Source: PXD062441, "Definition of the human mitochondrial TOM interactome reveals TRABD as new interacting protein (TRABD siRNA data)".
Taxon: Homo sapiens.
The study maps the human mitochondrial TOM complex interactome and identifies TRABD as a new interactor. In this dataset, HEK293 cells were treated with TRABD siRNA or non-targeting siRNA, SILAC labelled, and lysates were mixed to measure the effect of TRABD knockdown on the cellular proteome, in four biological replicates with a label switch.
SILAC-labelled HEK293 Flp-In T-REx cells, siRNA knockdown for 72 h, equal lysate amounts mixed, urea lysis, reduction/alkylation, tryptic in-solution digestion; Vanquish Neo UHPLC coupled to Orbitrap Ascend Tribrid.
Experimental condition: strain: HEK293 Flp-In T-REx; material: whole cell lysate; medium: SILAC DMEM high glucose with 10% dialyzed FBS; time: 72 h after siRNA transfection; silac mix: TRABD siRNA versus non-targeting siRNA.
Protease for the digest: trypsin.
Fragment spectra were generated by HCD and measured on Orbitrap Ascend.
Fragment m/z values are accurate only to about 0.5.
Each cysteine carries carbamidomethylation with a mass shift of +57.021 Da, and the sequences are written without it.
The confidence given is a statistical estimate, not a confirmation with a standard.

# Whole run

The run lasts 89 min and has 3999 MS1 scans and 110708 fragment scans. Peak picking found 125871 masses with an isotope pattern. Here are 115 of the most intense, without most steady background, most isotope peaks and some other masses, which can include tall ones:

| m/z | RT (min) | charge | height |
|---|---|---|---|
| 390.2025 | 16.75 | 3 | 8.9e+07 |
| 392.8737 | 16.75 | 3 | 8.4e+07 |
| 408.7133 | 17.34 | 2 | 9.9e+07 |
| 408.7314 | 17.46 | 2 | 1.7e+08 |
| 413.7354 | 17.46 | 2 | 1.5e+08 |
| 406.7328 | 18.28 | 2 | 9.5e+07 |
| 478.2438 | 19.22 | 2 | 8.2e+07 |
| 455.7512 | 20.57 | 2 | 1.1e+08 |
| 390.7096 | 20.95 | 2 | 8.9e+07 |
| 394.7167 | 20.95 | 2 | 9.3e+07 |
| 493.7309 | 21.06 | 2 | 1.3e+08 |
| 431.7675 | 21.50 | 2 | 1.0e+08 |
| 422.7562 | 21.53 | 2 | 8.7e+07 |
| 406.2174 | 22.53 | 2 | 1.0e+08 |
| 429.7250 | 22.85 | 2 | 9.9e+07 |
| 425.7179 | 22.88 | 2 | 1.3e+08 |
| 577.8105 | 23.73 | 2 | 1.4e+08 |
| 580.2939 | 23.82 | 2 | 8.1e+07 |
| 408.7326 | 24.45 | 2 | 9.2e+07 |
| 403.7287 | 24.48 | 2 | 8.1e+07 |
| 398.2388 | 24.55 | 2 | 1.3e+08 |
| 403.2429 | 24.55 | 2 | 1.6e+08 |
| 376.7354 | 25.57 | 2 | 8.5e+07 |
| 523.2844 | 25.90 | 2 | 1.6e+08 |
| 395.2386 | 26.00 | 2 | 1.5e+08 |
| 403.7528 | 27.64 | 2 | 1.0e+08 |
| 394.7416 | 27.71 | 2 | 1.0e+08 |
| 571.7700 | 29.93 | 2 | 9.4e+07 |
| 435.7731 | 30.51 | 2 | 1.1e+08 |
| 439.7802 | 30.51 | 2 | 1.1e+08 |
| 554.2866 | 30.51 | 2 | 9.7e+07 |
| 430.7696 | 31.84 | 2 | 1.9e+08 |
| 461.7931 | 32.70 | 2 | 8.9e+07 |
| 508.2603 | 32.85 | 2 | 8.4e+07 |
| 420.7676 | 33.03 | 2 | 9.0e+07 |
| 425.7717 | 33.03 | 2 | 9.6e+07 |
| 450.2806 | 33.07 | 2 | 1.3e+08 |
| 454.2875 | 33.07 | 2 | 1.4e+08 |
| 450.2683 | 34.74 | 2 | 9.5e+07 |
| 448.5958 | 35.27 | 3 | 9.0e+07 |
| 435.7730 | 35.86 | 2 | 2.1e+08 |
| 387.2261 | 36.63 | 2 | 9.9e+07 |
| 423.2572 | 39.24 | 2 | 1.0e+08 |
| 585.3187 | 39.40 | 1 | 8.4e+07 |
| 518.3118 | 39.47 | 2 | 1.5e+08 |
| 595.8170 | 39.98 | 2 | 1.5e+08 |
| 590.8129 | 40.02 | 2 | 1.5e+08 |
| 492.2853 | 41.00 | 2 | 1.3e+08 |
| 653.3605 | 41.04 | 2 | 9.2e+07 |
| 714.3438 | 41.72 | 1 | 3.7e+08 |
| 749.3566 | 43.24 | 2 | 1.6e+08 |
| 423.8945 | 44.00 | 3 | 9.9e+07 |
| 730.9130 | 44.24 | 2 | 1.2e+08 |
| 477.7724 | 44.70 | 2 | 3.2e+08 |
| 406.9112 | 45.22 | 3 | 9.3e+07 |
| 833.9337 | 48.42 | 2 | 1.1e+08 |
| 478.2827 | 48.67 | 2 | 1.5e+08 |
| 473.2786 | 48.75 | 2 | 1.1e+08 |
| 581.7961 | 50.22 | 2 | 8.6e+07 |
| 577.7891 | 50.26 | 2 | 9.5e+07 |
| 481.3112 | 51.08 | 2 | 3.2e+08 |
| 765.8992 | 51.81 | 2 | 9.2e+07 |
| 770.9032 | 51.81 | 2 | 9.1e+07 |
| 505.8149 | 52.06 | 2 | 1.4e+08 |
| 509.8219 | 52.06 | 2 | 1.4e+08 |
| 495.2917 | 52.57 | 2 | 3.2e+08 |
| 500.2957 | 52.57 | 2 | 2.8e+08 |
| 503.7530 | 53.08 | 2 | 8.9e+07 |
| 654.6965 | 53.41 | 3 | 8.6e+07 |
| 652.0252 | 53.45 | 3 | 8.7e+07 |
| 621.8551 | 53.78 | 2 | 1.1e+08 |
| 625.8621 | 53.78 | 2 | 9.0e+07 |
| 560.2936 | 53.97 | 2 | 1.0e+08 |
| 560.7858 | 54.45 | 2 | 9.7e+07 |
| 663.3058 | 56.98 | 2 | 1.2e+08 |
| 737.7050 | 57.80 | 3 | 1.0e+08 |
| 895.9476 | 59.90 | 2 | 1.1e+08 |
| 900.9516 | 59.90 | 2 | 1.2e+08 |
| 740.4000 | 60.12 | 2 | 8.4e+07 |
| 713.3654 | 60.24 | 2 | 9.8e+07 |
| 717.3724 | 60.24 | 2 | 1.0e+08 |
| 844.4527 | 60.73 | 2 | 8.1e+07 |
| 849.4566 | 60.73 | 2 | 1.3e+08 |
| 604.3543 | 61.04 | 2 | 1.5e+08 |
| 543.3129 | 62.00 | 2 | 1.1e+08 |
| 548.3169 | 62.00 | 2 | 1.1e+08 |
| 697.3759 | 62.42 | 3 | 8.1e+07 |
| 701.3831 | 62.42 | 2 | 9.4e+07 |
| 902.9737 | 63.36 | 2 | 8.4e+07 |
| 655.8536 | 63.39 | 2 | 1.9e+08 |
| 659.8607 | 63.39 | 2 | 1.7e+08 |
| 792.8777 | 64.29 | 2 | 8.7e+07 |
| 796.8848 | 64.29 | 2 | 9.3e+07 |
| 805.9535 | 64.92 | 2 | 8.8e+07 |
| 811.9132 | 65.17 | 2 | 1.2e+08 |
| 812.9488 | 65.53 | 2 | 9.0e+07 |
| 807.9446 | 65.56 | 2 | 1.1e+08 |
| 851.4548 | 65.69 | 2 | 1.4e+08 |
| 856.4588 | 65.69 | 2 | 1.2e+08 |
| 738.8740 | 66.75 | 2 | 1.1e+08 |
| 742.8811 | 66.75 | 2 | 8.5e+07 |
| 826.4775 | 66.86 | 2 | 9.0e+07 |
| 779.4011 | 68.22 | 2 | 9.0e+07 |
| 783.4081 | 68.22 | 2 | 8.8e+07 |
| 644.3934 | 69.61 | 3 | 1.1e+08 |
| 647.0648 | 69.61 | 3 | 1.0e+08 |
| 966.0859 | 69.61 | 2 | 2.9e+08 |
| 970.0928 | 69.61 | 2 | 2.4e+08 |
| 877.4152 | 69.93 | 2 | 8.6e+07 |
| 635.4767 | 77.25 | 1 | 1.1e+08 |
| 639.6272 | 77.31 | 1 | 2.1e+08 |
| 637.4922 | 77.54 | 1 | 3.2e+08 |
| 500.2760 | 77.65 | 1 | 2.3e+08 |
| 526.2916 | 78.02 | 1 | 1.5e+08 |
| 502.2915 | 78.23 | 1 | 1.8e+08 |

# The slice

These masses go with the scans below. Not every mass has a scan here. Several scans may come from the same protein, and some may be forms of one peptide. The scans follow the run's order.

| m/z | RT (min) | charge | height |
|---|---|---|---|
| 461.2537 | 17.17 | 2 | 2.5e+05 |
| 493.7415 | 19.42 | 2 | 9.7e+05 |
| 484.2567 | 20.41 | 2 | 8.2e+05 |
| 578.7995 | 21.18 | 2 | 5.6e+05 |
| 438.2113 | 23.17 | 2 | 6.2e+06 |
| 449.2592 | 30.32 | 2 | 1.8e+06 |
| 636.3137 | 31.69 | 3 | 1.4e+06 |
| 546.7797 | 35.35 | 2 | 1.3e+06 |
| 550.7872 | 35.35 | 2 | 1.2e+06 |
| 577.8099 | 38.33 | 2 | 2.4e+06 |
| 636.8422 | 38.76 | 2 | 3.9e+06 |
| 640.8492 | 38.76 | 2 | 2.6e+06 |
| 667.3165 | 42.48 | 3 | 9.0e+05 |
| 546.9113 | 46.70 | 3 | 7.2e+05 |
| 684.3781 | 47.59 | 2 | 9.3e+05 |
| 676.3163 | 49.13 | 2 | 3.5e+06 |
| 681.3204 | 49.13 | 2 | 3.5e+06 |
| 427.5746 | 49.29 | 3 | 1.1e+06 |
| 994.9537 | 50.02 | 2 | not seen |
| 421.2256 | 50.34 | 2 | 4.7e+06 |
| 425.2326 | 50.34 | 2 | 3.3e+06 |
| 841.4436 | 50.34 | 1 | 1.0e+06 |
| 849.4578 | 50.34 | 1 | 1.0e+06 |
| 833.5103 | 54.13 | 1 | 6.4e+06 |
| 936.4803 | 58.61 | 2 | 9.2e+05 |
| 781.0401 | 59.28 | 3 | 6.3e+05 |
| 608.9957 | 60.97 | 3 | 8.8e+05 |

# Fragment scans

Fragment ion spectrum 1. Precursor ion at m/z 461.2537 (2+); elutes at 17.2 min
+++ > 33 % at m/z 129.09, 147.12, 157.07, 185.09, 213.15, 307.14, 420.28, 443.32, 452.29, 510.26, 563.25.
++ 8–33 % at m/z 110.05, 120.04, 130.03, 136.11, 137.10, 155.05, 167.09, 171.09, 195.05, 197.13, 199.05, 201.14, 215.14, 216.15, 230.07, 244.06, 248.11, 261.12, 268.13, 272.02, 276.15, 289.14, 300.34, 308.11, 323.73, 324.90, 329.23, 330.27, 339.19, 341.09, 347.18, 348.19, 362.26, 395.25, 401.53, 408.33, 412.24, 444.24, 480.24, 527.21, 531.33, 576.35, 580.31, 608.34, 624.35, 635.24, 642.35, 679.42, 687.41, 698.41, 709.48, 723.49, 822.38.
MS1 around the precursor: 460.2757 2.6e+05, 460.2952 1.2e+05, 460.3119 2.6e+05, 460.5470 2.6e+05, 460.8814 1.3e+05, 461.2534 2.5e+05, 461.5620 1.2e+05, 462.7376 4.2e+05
Proposed peptide: R[Label:13C(6)15N(4)]LDDNIR[Label:13C(6)15N(4)]
Match confidence: low, 60%
Other candidates: PTTNLFTK (very low, 15%)
Another sequence also explains some of the peaks.
From: Vacuolar protein sorting-associated protein 53 homolog (VPS53, Q5VIR6), if the peptide is right
Peak assignments for the first candidate: y1-H2O 167.09, y1 185.09, b3 395.25, y3 412.24, precursor-H2O++ 452.29, b4 510.26, y4 527.21, b5 624.35, y5 642.35

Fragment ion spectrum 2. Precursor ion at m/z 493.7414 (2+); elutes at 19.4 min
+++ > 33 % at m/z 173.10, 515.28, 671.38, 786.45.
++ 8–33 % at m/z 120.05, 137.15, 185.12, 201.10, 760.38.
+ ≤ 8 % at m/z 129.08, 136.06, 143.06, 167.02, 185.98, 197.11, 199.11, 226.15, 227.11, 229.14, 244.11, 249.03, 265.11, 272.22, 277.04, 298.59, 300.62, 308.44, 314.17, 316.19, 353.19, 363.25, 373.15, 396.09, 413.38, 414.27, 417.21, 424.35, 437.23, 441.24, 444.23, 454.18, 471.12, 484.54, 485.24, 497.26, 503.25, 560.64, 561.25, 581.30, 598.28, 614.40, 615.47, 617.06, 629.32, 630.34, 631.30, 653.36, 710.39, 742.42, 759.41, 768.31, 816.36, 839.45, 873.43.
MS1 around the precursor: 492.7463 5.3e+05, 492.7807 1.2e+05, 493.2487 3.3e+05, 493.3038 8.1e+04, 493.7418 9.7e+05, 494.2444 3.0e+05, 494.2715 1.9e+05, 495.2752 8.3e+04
Proposed peptide: SLDGVTNDR[Label:13C(6)15N(4)]
Match confidence: high, 99%
From: 7-dehydrocholesterol reductase (DHCR7, Q9UBM7)
Peak assignments: a2 173.10, y1 185.12, b2 201.10, b3 316.19, b4 373.15, y3 414.27, b5-H2O 454.18, y4-H2O 497.26, y4 515.28, y5 614.40, y5 isotope 615.47, y6-H2O 653.36, y6 671.38, y7 786.45

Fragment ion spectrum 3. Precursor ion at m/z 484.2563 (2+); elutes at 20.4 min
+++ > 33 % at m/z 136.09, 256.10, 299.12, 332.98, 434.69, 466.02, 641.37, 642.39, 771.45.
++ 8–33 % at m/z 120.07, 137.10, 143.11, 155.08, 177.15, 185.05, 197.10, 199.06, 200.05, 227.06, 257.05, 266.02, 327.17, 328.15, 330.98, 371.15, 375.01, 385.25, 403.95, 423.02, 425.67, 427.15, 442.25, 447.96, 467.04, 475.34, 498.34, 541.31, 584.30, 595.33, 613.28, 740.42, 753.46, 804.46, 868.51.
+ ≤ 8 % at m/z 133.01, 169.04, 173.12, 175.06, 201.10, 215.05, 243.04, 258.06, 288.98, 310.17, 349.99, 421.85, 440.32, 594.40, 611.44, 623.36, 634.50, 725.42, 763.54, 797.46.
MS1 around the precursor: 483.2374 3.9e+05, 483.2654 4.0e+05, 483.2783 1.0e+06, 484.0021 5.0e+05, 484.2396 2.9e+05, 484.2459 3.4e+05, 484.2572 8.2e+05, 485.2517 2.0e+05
Proposed peptide: VPETVADAR[Label:13C(6)15N(4)]
Match confidence: high, 99%
From: Adrenodoxin, mitochondrial (FDX1, P10109)
Peak assignments: a2 169.04, y1 185.05, b2 197.10, y2 256.10, y3 371.15, b4 427.15, y8++ 434.69, y4 442.25, precursor-H2O++ 475.34, a5 498.34, y5 541.31, y6 642.39, y7 771.45, y8 868.51

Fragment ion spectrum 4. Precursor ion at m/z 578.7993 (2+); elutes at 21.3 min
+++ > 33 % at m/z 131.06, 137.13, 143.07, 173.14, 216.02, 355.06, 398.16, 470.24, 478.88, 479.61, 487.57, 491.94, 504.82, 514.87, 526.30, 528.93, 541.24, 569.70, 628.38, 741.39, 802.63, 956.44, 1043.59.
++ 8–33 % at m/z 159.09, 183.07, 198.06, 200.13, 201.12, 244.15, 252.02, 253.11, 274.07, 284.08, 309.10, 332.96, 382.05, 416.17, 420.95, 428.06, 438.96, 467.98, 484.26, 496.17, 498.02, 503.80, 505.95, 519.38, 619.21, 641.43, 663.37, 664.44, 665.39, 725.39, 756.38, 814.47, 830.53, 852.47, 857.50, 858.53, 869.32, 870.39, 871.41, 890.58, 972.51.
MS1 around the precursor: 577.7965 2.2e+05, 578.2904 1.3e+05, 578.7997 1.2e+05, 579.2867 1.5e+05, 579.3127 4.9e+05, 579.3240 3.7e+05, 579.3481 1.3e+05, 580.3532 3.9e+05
Proposed peptide: LSSQISAGEEK[Label:13C(6)15N(2)]
Match confidence: high, 99%
From: Protein LYRIC (MTDH, Q86UE4)
Peak assignments: y1-H2O 137.13, a2 173.14, b2-H2O 183.07, b2 201.12, y2 284.08, b4-H2O 398.16, b4 416.17, y4 470.24, y9++ 478.88, y5 541.24, precursor-H2O++ 569.70, y6 628.38, y7 741.39, y8 869.32, y9 956.44, y10 1043.59

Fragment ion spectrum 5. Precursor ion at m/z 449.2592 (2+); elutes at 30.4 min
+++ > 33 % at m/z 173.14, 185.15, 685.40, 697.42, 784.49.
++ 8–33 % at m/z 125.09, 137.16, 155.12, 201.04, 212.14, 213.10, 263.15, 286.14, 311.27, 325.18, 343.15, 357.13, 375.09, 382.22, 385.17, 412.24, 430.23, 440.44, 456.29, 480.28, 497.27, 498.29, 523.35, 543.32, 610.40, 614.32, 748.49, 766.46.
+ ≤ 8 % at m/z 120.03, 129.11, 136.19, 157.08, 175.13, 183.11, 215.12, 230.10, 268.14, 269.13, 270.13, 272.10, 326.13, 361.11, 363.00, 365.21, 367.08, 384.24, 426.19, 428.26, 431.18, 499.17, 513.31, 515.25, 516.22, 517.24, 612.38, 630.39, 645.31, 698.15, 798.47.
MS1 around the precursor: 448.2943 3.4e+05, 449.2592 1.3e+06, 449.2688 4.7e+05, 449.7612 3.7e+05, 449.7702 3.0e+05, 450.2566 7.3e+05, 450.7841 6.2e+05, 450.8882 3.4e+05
Proposed peptide: LSSLDNLK[Label:13C(6)15N(2)]
Match confidence: high, 99%
From: Cytoskeleton-associated protein 4 (CKAP4, Q07065)
Peak assignments: y1-H2O 137.16, y1 155.12, a2 173.14, b2-H2O 183.11, b2 201.04, y2 268.14, b3-H2O 270.13, y3-NH3 365.21, y3 382.22, precursor-H2O++ 440.44, y4-NH3 480.28, y4 497.27, b5 516.22, y5 610.40, b6-H2O 612.38, b6 630.39, y6 697.42, y7-H2O 766.46, y7 784.49

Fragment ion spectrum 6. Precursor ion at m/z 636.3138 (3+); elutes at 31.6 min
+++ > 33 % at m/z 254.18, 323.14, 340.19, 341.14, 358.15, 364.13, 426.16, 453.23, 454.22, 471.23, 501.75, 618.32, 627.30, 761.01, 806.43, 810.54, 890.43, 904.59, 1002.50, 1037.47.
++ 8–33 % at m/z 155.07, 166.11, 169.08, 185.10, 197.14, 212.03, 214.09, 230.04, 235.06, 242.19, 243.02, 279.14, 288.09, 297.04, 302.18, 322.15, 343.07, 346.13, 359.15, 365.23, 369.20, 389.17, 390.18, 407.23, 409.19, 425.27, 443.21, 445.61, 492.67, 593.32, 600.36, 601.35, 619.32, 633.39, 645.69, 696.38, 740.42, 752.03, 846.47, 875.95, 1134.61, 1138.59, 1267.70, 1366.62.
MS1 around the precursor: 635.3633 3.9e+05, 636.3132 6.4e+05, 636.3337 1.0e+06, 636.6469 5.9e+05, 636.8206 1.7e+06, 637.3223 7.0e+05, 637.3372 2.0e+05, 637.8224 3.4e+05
Proposed peptide: VGMVETNSQDR[Label:13C(6)15N(4)]PVDDVK[Label:13C(6)15N(2)]
Match confidence: high, 99%
From: Peptidyl-prolyl cis-trans isomerase-like 1 (PPIL1, Q9Y3C6)
Peak assignments: y1 155.07, y2 254.18, b3 288.09, y9+++ 364.13, y3 369.20, y11++ 645.69, y12++ 696.38, y13-H2O++ 752.03, y13++ 761.01, y14++ 810.54, y7 846.47, y15++ 875.95, y16++ 904.59

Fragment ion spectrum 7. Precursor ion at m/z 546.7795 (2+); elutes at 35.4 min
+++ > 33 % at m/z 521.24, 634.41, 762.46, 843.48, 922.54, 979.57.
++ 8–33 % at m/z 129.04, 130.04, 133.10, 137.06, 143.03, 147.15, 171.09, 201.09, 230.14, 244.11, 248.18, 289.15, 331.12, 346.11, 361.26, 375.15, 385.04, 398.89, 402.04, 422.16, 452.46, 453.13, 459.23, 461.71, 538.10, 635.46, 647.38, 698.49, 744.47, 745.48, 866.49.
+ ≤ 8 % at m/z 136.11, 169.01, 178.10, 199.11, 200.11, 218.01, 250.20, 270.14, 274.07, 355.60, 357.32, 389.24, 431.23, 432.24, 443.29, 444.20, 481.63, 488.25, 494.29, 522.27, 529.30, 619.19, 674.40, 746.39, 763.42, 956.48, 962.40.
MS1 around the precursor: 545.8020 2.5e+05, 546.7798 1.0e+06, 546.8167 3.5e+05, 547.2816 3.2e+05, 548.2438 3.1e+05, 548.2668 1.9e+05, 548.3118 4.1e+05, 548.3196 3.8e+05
Proposed peptide: LGCQICLTK
Match confidence: high, 99%
From: Adrenodoxin, mitochondrial (FDX1, P10109)
Peak assignments: y1-H2O 129.04, a2 143.03, y1 147.15, b2 171.09, y2-H2O 230.14, y2 248.18, b3 331.12, y3 361.26, a4 431.23, b4 459.23, y7++ 461.71, y4 521.24, y4 isotope 522.27, precursor-H2O++ 538.10, y5 634.41, y5 isotope 635.46, y6-H2O 744.47, y6 762.46, y6 isotope 763.42, y7 922.54, y8-NH3 962.40, y8 979.57

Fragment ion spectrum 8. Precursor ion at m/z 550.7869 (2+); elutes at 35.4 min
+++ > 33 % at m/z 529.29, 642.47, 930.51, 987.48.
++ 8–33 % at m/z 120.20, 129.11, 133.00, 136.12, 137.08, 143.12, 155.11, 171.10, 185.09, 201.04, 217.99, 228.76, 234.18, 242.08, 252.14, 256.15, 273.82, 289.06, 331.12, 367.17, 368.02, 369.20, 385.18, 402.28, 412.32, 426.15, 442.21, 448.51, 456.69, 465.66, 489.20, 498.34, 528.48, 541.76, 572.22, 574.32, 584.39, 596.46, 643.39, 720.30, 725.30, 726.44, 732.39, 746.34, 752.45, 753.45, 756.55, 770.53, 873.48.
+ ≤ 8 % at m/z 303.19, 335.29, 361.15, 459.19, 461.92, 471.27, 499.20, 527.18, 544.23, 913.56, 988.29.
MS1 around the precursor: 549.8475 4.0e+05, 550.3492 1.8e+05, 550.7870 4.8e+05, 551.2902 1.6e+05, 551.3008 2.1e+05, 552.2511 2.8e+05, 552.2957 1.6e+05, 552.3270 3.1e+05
Against scan 7, this peptide measures about 8.01 Da heavier. Shared peaks include scan 7's b2, b3 and b4. Shifted by that mass: that scan's y1 to 155.11, y2 to 256.15, y3 to 369.20, y4 to 529.29, y5 to 642.47.
Proposed peptide: LGCQICLTK[Label:13C(6)15N(2)]
Match confidence: high, 99%
From: Adrenodoxin, mitochondrial (FDX1, P10109)
Peak assignments: y1-H2O 137.08, a2 143.12, y1 155.11, b2 171.10, y2 256.15, a3 303.19, b3 331.12, y3 369.20, b4-NH3 442.21, b4 459.19, y4 529.29, precursor-H2O++ 541.76, a5 544.23, b5 572.22, y5 642.47, y5 isotope 643.39, b6 732.39, y6-H2O 752.45, y6 770.53, y7-NH3 913.56, y7 930.51, y8 987.48, y8 isotope 988.29

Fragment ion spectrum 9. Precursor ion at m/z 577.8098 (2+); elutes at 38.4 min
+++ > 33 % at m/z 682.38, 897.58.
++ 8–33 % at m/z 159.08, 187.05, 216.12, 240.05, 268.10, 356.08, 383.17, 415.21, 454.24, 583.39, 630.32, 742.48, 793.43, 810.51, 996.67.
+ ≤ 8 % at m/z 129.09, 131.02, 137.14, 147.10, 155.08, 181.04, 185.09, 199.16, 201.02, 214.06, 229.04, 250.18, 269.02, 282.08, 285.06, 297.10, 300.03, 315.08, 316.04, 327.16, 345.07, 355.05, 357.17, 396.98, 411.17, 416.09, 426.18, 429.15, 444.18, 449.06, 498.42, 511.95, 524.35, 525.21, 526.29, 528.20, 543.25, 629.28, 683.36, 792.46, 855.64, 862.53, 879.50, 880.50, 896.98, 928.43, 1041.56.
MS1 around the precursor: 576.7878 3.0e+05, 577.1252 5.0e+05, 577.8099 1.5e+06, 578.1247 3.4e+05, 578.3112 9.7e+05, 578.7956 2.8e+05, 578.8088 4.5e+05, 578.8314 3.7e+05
Proposed peptide: ASVSQVEADLK[Label:13C(6)15N(2)]
Match confidence: high, 99%
From: Cytoskeleton-associated protein 4 (CKAP4, Q07065)
Peak assignments: a2 131.02, y1-H2O 137.14, y1 155.08, b2 159.08, b3-H2O 240.05, y2-H2O 250.18, y2 268.10, b4-H2O 327.16, b4 345.07, y3 383.17, y4 454.24, y5 583.39, y6 682.38, y7-H2O 792.46, y7-NH3 793.43, y7 810.51, y8-H2O 879.50, y8-NH3 880.50, y8 897.58, y9 996.67

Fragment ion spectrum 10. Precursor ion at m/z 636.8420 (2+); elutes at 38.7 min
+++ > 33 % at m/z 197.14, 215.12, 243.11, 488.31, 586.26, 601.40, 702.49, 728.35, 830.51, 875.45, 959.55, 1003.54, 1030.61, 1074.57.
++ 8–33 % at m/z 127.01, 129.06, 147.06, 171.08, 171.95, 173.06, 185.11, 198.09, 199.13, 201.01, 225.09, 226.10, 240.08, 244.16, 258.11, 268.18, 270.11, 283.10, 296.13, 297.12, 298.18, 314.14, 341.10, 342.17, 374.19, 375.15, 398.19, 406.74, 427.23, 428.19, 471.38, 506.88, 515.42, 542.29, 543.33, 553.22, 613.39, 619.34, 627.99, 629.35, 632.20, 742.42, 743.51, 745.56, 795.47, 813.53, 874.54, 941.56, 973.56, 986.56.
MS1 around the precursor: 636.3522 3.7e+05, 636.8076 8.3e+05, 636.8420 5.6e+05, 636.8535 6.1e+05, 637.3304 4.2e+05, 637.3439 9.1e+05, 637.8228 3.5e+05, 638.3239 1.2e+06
Proposed peptide: ELAEQTLNNIK
Match confidence: high, 99%
From: ATP-dependent RNA helicase DDX1 (DDX1, Q92499)
Peak assignments: y1-H2O 129.06, y1 147.06, a2 215.12, b2-H2O 225.09, b2 243.11, b3-H2O 296.13, b3 314.14, y3 374.19, y4-NH3 or y8-H2O++ 471.38, y4 488.31, a5 543.33, b5-H2O 553.22, y5 601.40, precursor-H2O++ 627.99, y6 702.49, y7-NH3 813.53, y7 830.51, y8-H2O 941.56, y8 959.55, y9 1030.61

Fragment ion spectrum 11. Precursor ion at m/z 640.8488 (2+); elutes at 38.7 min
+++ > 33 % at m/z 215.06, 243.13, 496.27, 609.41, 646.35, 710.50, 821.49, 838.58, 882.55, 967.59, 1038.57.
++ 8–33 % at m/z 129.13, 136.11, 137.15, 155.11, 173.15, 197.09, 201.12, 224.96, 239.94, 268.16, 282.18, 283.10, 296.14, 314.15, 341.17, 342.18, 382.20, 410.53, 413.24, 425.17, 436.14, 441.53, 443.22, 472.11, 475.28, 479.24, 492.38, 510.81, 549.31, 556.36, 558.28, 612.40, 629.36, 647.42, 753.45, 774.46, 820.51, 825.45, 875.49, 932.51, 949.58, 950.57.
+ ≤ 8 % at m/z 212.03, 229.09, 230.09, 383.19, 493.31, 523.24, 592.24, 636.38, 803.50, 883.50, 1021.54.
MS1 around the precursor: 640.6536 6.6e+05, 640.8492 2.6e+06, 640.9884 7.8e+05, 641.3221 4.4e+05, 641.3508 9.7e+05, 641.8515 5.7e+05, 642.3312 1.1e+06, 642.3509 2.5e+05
Relative to scan 10, this peptide measures about 8.01 Da heavier. The peaks in common include scan 10's b2 and b3. Moved by the same mass: scan 10's y1 to 155.11, y3 to 382.20, y4 to 496.27, y5 to 609.41, y6 to 710.50.
Proposed peptide: ELAEQTLNNIK[Label:13C(6)15N(2)]
Match confidence: high, 99%
From: ATP-dependent RNA helicase DDX1 (DDX1, Q92499)
Peak assignments: y1 155.11, a2 215.06, b2 243.13, y2 268.16, b3-H2O 296.14, b3 314.15, y3 382.20, b4-H2O 425.17, b4 443.22, y4-NH3 479.24, y4 496.27, y5-NH3 592.24, y5 609.41, y6 710.50, y7-H2O 820.51, y7-NH3 821.49, y7 838.58, y8 967.59, y9-NH3 1021.54, y9 1038.57

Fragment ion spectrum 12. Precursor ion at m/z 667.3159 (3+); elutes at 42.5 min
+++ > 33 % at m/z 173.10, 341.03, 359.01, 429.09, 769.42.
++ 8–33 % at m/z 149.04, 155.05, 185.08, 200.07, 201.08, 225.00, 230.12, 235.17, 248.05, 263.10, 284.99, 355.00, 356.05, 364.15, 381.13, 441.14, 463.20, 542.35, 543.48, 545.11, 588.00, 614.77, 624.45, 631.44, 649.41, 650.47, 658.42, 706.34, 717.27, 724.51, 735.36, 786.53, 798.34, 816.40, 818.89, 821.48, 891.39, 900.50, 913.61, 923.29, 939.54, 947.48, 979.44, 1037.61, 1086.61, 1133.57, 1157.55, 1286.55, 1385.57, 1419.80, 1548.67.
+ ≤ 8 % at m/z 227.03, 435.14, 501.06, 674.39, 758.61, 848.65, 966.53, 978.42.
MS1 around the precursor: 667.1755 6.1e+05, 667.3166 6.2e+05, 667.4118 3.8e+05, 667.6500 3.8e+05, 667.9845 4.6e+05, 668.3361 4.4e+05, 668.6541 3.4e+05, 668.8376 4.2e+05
Proposed peptide: SLYVAEYHSEPVEDEK[Label:13C(6)15N(2)]P
Match confidence: high, 99%
From: Probable ATP-dependent RNA helicase DDX6 (DDX6, P26196)
Peak assignments: a2 173.10, b2 201.08, y2-NH3 235.17, b3 364.15, y3 381.13, a4 435.14, b4 463.20, y10++ 588.00, y6-H2O 706.34, y6 724.51, y13++ 769.42, a7 798.34, y14++ 818.89, y7 821.48, y15-H2O++ 891.39, y15++ 900.50, y9 1037.61

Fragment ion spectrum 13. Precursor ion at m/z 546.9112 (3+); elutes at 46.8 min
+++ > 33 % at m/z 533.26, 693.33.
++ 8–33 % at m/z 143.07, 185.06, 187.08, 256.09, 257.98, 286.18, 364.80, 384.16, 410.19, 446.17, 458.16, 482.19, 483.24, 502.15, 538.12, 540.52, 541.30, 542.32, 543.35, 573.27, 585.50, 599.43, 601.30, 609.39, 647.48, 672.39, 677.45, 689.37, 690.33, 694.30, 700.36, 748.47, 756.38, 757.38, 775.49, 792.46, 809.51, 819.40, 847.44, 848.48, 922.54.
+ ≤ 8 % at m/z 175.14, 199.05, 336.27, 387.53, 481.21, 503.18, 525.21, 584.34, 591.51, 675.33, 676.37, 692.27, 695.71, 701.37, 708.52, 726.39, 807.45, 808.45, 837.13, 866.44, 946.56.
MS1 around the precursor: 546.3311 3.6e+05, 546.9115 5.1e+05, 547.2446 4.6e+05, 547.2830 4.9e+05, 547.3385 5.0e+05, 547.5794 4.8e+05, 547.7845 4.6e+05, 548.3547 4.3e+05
Proposed peptide: VFHVGCFVCSTCR[Label:13C(6)15N(4)]
Match confidence: high, 99%
From: Thyroid receptor-interacting protein 6 (TRIP6, Q15654)
Peak assignments: y1 185.06, b3 384.16, y3 446.17, b4 483.24, y4 533.26, b5 540.52, y5-H2O 675.33, y5 693.33, y5 isotope 694.30, b6 700.36, b6 isotope 701.37, y6 792.46, b7 847.44, b7 isotope 848.48, b8 946.56

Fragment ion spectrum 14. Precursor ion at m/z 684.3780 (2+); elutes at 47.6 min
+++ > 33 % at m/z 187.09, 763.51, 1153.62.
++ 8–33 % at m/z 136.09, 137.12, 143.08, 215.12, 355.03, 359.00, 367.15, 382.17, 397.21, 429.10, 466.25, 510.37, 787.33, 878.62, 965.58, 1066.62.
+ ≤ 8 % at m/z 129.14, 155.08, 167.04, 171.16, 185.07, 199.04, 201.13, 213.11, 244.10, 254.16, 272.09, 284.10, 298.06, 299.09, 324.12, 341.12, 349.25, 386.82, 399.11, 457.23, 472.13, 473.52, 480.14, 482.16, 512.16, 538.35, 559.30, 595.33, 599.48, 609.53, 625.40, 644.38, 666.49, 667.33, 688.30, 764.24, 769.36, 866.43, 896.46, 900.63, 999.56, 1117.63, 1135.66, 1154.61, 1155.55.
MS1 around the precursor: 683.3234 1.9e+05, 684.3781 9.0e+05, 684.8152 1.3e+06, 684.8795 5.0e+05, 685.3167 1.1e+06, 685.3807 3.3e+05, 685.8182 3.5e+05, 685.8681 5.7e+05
Proposed peptide: TISTSDPAEVLVK[Label:13C(6)15N(2)]
Match confidence: high, 99%
From: Protein LYRIC (MTDH, Q86UE4)
Peak assignments: y1 155.08, a2 187.09, b2 215.12, y2 254.16, b3-H2O 284.10, y3-H2O 349.25, y3 367.15, y7++ 382.17, y4 466.25, y5 595.33, y6 666.49, y7 763.51, y8 878.62, y9 965.58, y10 1066.62, y11-H2O 1135.66, y11 1153.62, y11 isotope 1154.61

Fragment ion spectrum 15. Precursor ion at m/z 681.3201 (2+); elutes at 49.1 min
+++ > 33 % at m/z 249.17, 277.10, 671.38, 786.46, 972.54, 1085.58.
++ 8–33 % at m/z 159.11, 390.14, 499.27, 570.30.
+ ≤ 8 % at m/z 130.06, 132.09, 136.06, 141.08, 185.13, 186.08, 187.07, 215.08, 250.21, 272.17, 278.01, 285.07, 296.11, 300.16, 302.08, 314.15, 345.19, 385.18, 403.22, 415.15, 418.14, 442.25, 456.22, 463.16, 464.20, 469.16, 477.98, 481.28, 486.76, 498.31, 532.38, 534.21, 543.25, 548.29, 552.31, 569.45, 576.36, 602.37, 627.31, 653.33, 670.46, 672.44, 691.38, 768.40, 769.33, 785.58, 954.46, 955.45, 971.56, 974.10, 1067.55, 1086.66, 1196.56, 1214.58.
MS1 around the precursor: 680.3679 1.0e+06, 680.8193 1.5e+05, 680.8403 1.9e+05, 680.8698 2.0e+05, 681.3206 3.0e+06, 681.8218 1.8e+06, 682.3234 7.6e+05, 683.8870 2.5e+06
Proposed peptide: FEIWDTAGQER[Label:13C(6)15N(4)]
Match confidence: high, 99%
From: Ras-related protein Rab-5C (RAB5C, P51148) (or a close relative)
Peak assignments: Imm-W 159.11, y1 185.13, a2 249.17, b2 277.10, y2 314.15, b3 390.14, y3 442.25, y4 499.27, y5-H2O 552.31, y5 570.30, b4 576.36, y6-H2O 653.33, y6 671.38, b5 691.38, y7-H2O 768.40, y7 786.46, y8-H2O 954.46, y8 972.54, y9-H2O 1067.55, y9 1085.58, y9 isotope 1086.66, y10 1214.58

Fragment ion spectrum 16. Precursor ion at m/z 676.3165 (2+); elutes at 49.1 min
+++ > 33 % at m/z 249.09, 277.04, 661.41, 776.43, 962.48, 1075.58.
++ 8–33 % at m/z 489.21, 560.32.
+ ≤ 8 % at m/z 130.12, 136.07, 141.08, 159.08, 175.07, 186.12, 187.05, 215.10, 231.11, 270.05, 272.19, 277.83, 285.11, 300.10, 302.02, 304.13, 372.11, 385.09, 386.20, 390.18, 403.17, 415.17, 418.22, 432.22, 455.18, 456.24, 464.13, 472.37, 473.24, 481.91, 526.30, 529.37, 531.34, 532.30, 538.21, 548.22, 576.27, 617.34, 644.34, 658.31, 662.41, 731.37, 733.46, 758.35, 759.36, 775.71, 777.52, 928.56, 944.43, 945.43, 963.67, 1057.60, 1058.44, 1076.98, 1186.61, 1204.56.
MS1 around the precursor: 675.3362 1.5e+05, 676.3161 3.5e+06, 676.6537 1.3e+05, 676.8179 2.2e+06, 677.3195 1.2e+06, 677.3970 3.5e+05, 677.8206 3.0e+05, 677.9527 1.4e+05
Compared with scan 15, this peptide measures about 10.01 Da lighter. Shared peaks include that scan's b2, b3 and b4. Shifted by that mass: scan 15's y1 to 175.07, y2 to 304.13, y3 to 432.22, y4 to 489.21, y5 to 560.32.
Proposed peptide: FEIWDTAGQER
Match confidence: high, 99%
From: Ras-related protein Rab-5C (RAB5C, P51148) (or a close relative)
Peak assignments: Imm-W 159.08, y1 175.07, a2 249.09, b2 277.04, y2 304.13, b3 390.18, y3-NH3 415.17, y3 432.22, y4-NH3 472.37, y4 489.21, y5 560.32, b4 576.27, y6-NH3 644.34, y6 661.41, y6 isotope 662.41, y7-H2O 758.35, y7 776.43, y7 isotope 777.52, y8-H2O 944.43, y8 962.48, y8 isotope 963.67, y9 1075.58, y10-H2O 1186.61, y10 1204.56

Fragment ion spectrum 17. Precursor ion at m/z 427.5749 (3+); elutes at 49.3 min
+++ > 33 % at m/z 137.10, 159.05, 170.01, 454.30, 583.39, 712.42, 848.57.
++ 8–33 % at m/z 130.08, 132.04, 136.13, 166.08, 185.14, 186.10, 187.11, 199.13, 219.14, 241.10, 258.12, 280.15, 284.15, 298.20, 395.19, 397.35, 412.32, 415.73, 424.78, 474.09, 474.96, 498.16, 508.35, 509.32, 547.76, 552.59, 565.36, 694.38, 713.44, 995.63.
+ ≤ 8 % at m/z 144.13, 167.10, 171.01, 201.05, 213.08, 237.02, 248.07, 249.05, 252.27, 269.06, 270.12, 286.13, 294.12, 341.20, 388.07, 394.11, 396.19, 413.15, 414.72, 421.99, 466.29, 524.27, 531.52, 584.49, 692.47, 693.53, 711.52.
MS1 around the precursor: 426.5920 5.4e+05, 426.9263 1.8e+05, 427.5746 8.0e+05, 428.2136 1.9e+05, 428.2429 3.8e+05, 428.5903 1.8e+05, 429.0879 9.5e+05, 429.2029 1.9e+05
Proposed peptide: WVFK[Label:13C(6)15N(2)]EEGVLR[Label:13C(6)15N(4)]
Match confidence: high, 99%
From: Dolichyl-diphosphooligosaccharide--protein glycosyltransferase 48 kDa subunit (DDOST, P39656)
Peak assignments: Imm-W 159.05, y1 185.14, y3++ 199.13, a2 258.12, y2-H2O 280.15, b2 286.13, y2 298.20, y3 397.35, y7-H2O++ 415.73, y7++ 424.78, y4 454.30, y8++ 498.16, y9++ 547.76, y5-H2O 565.36, y5 583.39, y5 isotope 584.49, y6-H2O 694.38, y6 712.42, y6 isotope 713.44, y7 848.57, y8 995.63

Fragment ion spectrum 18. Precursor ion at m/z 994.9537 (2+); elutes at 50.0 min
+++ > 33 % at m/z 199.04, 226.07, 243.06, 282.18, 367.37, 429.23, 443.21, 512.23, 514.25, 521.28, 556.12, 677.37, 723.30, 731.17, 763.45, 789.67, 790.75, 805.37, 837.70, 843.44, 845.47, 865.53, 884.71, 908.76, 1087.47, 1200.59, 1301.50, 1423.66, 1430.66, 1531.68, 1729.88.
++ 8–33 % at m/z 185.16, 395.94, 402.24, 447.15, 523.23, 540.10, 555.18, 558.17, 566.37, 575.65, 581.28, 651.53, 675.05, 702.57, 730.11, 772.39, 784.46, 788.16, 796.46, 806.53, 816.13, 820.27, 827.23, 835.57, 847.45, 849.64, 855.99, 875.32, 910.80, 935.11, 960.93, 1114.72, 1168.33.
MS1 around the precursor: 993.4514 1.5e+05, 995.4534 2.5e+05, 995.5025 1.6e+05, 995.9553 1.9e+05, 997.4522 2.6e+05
Proposed peptide: VCPTTETIYNDEFYTK[Label:13C(6)15N(2)]
Match confidence: fairly high, 90%
From: Ubiquitin-like modifier-activating enzyme 6 (UBA6, A0AVT1)
Peak assignments: y3-NH3 402.24, y4 566.37, y10++ 651.53, y14++ 865.53, y8 1087.47, y9 1200.59, y10 1301.50, b12 1423.66, y11 1430.66, y12 1531.68, y14 1729.88

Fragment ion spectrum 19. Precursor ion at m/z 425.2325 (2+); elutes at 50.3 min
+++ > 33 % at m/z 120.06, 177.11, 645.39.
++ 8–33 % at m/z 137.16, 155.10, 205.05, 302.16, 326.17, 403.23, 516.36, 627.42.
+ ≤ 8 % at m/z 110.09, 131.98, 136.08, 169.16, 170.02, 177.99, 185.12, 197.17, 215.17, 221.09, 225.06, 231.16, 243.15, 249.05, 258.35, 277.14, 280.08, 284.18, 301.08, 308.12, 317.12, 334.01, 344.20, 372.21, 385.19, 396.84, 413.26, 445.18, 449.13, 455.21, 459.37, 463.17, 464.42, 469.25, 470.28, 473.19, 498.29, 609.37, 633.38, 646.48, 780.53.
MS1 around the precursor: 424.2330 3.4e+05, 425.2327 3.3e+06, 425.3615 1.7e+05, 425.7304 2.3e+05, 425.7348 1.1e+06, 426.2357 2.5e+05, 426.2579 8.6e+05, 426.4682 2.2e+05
Proposed peptide: GFELTFK[Label:13C(6)15N(2)]
Match confidence: high, 99%
From: Dolichyl-diphosphooligosaccharide--protein glycosyltransferase 48 kDa subunit (DDOST, P39656)
Peak assignments: Imm-F 120.06, y1-H2O 137.16, y1 155.10, a2 177.11, b2 205.05, y2-H2O 284.18, y2 302.16, b3 334.01, y3-H2O 385.19, y3 403.23, y4-H2O 498.29, y4 516.36, y5-H2O 627.42, y5 645.39, y5 isotope 646.48

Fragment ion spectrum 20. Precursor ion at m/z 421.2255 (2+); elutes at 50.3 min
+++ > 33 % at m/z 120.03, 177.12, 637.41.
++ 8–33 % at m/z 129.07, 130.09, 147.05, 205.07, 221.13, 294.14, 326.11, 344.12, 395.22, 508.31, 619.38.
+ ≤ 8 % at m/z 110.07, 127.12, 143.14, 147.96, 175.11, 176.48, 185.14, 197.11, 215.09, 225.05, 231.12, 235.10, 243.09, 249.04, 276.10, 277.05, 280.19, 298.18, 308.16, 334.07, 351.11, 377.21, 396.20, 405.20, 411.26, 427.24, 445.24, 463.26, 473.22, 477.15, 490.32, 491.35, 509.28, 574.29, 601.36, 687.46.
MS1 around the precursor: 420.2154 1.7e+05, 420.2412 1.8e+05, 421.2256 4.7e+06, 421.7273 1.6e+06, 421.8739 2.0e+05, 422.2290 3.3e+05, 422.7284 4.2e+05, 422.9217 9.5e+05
Against scan 19, this peptide measures about 8.01 Da lighter. Recurring here: that scan's b2 and b3. Moved by the same mass: scan 19's y1 to 147.05, y2 to 294.14, y3 to 395.22, y4 to 508.31, y5 to 637.41.
Proposed peptide: GFELTFK
Match confidence: high, 99%
From: Dolichyl-diphosphooligosaccharide--protein glycosyltransferase 48 kDa subunit (DDOST, P39656)
Peak assignments: Imm-F 120.03, y1-H2O 129.07, y1 147.05, a2 177.12, b2 205.07, y2-H2O 276.10, y2 294.14, b3 334.07, y3-H2O 377.21, y3 395.22, y3 isotope 396.20, y4-H2O 490.32, y4 508.31, y4 isotope 509.28, y5-H2O 619.38, y5 637.41

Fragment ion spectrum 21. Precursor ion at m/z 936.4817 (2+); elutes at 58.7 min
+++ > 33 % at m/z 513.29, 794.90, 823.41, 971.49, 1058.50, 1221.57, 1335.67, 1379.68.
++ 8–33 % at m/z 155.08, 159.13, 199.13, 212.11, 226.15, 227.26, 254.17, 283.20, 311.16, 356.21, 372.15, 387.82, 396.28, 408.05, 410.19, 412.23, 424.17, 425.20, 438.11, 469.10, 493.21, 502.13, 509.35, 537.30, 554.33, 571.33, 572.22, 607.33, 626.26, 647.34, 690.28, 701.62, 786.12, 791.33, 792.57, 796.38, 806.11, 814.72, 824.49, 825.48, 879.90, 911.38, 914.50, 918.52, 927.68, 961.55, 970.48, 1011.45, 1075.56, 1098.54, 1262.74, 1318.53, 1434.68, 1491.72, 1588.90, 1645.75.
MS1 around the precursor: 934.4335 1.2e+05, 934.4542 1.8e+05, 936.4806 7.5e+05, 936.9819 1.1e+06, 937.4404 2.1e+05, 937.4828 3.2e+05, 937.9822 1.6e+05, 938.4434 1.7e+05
Proposed peptide: LLGPGVNYSGCQITWAK[Label:13C(6)15N(2)]
Match confidence: high, 99%
From: Signal transducer and activator of transcription 3 (STAT3, P40763)
Peak assignments: y1 155.08, Imm-W 159.13, a2 199.13, y2 226.15, a5 410.19, y3 412.23, a6 509.35, y4 513.29, b6 537.30, y5 626.26, y14++ 794.90, b8-H2O 796.38, y15++ 823.41, y16++ 879.90, y7 914.50, precursor-H2O++ 927.68, y8 971.49, y9 1058.50, y10 1221.57, y11 1335.67, y12 1434.68, y13 1491.72, y14 1588.90, y15 1645.75

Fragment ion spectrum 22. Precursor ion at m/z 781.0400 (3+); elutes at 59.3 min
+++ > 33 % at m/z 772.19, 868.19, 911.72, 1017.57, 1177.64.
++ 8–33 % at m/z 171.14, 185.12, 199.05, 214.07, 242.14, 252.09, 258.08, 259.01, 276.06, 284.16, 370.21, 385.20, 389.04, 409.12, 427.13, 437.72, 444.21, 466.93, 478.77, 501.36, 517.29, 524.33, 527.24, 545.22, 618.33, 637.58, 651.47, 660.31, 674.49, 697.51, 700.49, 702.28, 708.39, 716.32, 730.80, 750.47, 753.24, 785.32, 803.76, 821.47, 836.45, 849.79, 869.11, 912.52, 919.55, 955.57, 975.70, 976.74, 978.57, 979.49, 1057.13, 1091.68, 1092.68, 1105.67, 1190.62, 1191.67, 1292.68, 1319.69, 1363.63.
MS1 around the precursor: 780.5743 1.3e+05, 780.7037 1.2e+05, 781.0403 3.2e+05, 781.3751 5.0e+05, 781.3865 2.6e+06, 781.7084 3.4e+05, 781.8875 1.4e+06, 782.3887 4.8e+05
Proposed peptide: IDCDNLEQYFIQQGGGPDK[Label:13C(6)15N(2)]K[Label:13C(6)15N(2)]
Match confidence: low, 60%
From: ATP-dependent RNA helicase DDX1 (DDX1, Q92499), if the peptide is right
Peak assignments: b3 389.04, b5 618.33, y7 674.49, b11-H2O++ 697.51, y8-NH3 785.32, y16++ 919.55, y18++ 1057.13, y11 1190.62

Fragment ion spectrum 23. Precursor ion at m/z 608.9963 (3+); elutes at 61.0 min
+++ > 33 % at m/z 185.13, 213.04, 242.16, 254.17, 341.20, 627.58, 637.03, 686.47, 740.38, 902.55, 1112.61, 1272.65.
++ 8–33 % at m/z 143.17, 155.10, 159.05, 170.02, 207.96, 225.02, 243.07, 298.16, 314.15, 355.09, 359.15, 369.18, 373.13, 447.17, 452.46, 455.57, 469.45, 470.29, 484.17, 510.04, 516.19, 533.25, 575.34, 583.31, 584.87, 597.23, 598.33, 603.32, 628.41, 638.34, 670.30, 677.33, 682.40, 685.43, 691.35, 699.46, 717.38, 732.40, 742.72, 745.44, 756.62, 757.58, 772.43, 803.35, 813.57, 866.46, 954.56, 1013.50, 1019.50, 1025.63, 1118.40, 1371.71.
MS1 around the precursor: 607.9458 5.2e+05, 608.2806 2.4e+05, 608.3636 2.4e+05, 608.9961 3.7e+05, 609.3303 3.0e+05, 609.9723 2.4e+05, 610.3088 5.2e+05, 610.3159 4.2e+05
Proposed peptide: LQVIVCSATLHSFDVK[Label:13C(6)15N(2)]
Match confidence: high, 99%
From: ATP-dependent RNA helicase DDX1 (DDX1, Q92499)
Peak assignments: y1 155.10, y3++ 185.13, b2 242.16, y2 254.17, b3 341.20, y3 369.18, y4 516.19, y5 603.32, y11++ 637.03, y12-H2O++ 677.33, a6 685.43, y12++ 686.47, y6 740.38, a7 772.43, y8 954.56, y9 1025.63, y10 1112.61, y11 1272.65, y12 1371.71

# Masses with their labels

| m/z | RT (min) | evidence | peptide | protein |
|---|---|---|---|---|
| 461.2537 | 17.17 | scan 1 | R[Label:13C(6)15N(4)]LDDNIR[Label:13C(6)15N(4)] (uncertain) | VPS53, if the peptide is right |
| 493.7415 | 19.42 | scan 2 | SLDGVTNDR[Label:13C(6)15N(4)] | DHCR7 |
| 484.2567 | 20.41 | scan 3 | VPETVADAR[Label:13C(6)15N(4)] | FDX1 |
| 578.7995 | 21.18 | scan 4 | LSSQISAGEEK[Label:13C(6)15N(2)] | MTDH |
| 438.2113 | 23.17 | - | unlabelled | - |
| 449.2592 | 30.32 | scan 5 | LSSLDNLK[Label:13C(6)15N(2)] | CKAP4 |
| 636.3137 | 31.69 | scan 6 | VGMVETNSQDR[Label:13C(6)15N(4)]PVDDVK[Label:13C(6)15N(2)] | PPIL1 |
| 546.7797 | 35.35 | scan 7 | LGCQICLTK | FDX1 |
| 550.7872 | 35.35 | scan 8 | LGCQICLTK[Label:13C(6)15N(2)] | FDX1 |
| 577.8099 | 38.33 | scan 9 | ASVSQVEADLK[Label:13C(6)15N(2)] | CKAP4 |
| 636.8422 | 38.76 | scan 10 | ELAEQTLNNIK | DDX1 |
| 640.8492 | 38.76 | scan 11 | ELAEQTLNNIK[Label:13C(6)15N(2)] | DDX1 |
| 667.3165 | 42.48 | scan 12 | SLYVAEYHSEPVEDEK[Label:13C(6)15N(2)]P | DDX6 |
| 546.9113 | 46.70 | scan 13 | VFHVGCFVCSTCR[Label:13C(6)15N(4)] | TRIP6 |
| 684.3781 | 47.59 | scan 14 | TISTSDPAEVLVK[Label:13C(6)15N(2)] | MTDH |
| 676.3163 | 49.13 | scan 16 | FEIWDTAGQER | RAB5C (or a close relative) |
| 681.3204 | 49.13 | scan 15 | FEIWDTAGQER[Label:13C(6)15N(4)] | RAB5C (or a close relative) |
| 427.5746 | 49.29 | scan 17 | WVFK[Label:13C(6)15N(2)]EEGVLR[Label:13C(6)15N(4)] | DDOST |
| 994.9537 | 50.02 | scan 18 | VCPTTETIYNDEFYTK[Label:13C(6)15N(2)] | UBA6 |
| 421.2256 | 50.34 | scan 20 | GFELTFK | DDOST |
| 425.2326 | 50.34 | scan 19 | GFELTFK[Label:13C(6)15N(2)] | DDOST |
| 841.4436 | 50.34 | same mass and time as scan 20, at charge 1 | GFELTFK | DDOST |
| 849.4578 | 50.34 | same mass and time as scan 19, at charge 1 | GFELTFK[Label:13C(6)15N(2)] | DDOST |
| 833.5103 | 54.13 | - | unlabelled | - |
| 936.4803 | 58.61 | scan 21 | LLGPGVNYSGCQITWAK[Label:13C(6)15N(2)] | STAT3 |
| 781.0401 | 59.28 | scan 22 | IDCDNLEQYFIQQGGGPDK[Label:13C(6)15N(2)]K[Label:13C(6)15N(2)] (uncertain) | DDX1, if the peptide is right |
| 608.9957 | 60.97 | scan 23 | LQVIVCSATLHSFDVK[Label:13C(6)15N(2)] | DDX1 |

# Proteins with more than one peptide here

- Scans 3, 7 and 8: 2 peptides of Adrenodoxin, mitochondrial (FDX1, P10109). These scans cover residues 150-158 and 167-175 of its 184 residues.
- Scans 4 and 14: 2 peptides of Protein LYRIC (MTDH, Q86UE4). These scans cover residues 293-303 and 492-504 of its 582 residues.
- Scans 5 and 9: 2 peptides of Cytoskeleton-associated protein 4 (CKAP4, Q07065). These scans cover residues 533-551 of its 602 residues.
- Scans 10, 11 and 23: 2 peptides of ATP-dependent RNA helicase DDX1 (DDX1, Q92499). These scans cover residues 297-307 and 401-416 of its 740 residues. Scan 22 may belong here too.
- Scans 17, 19 and 20: 2 peptides of Dolichyl-diphosphooligosaccharide--protein glycosyltransferase 48 kDa subunit (DDOST, P39656). These scans cover residues 71-77 and 298-307 of its 456 residues.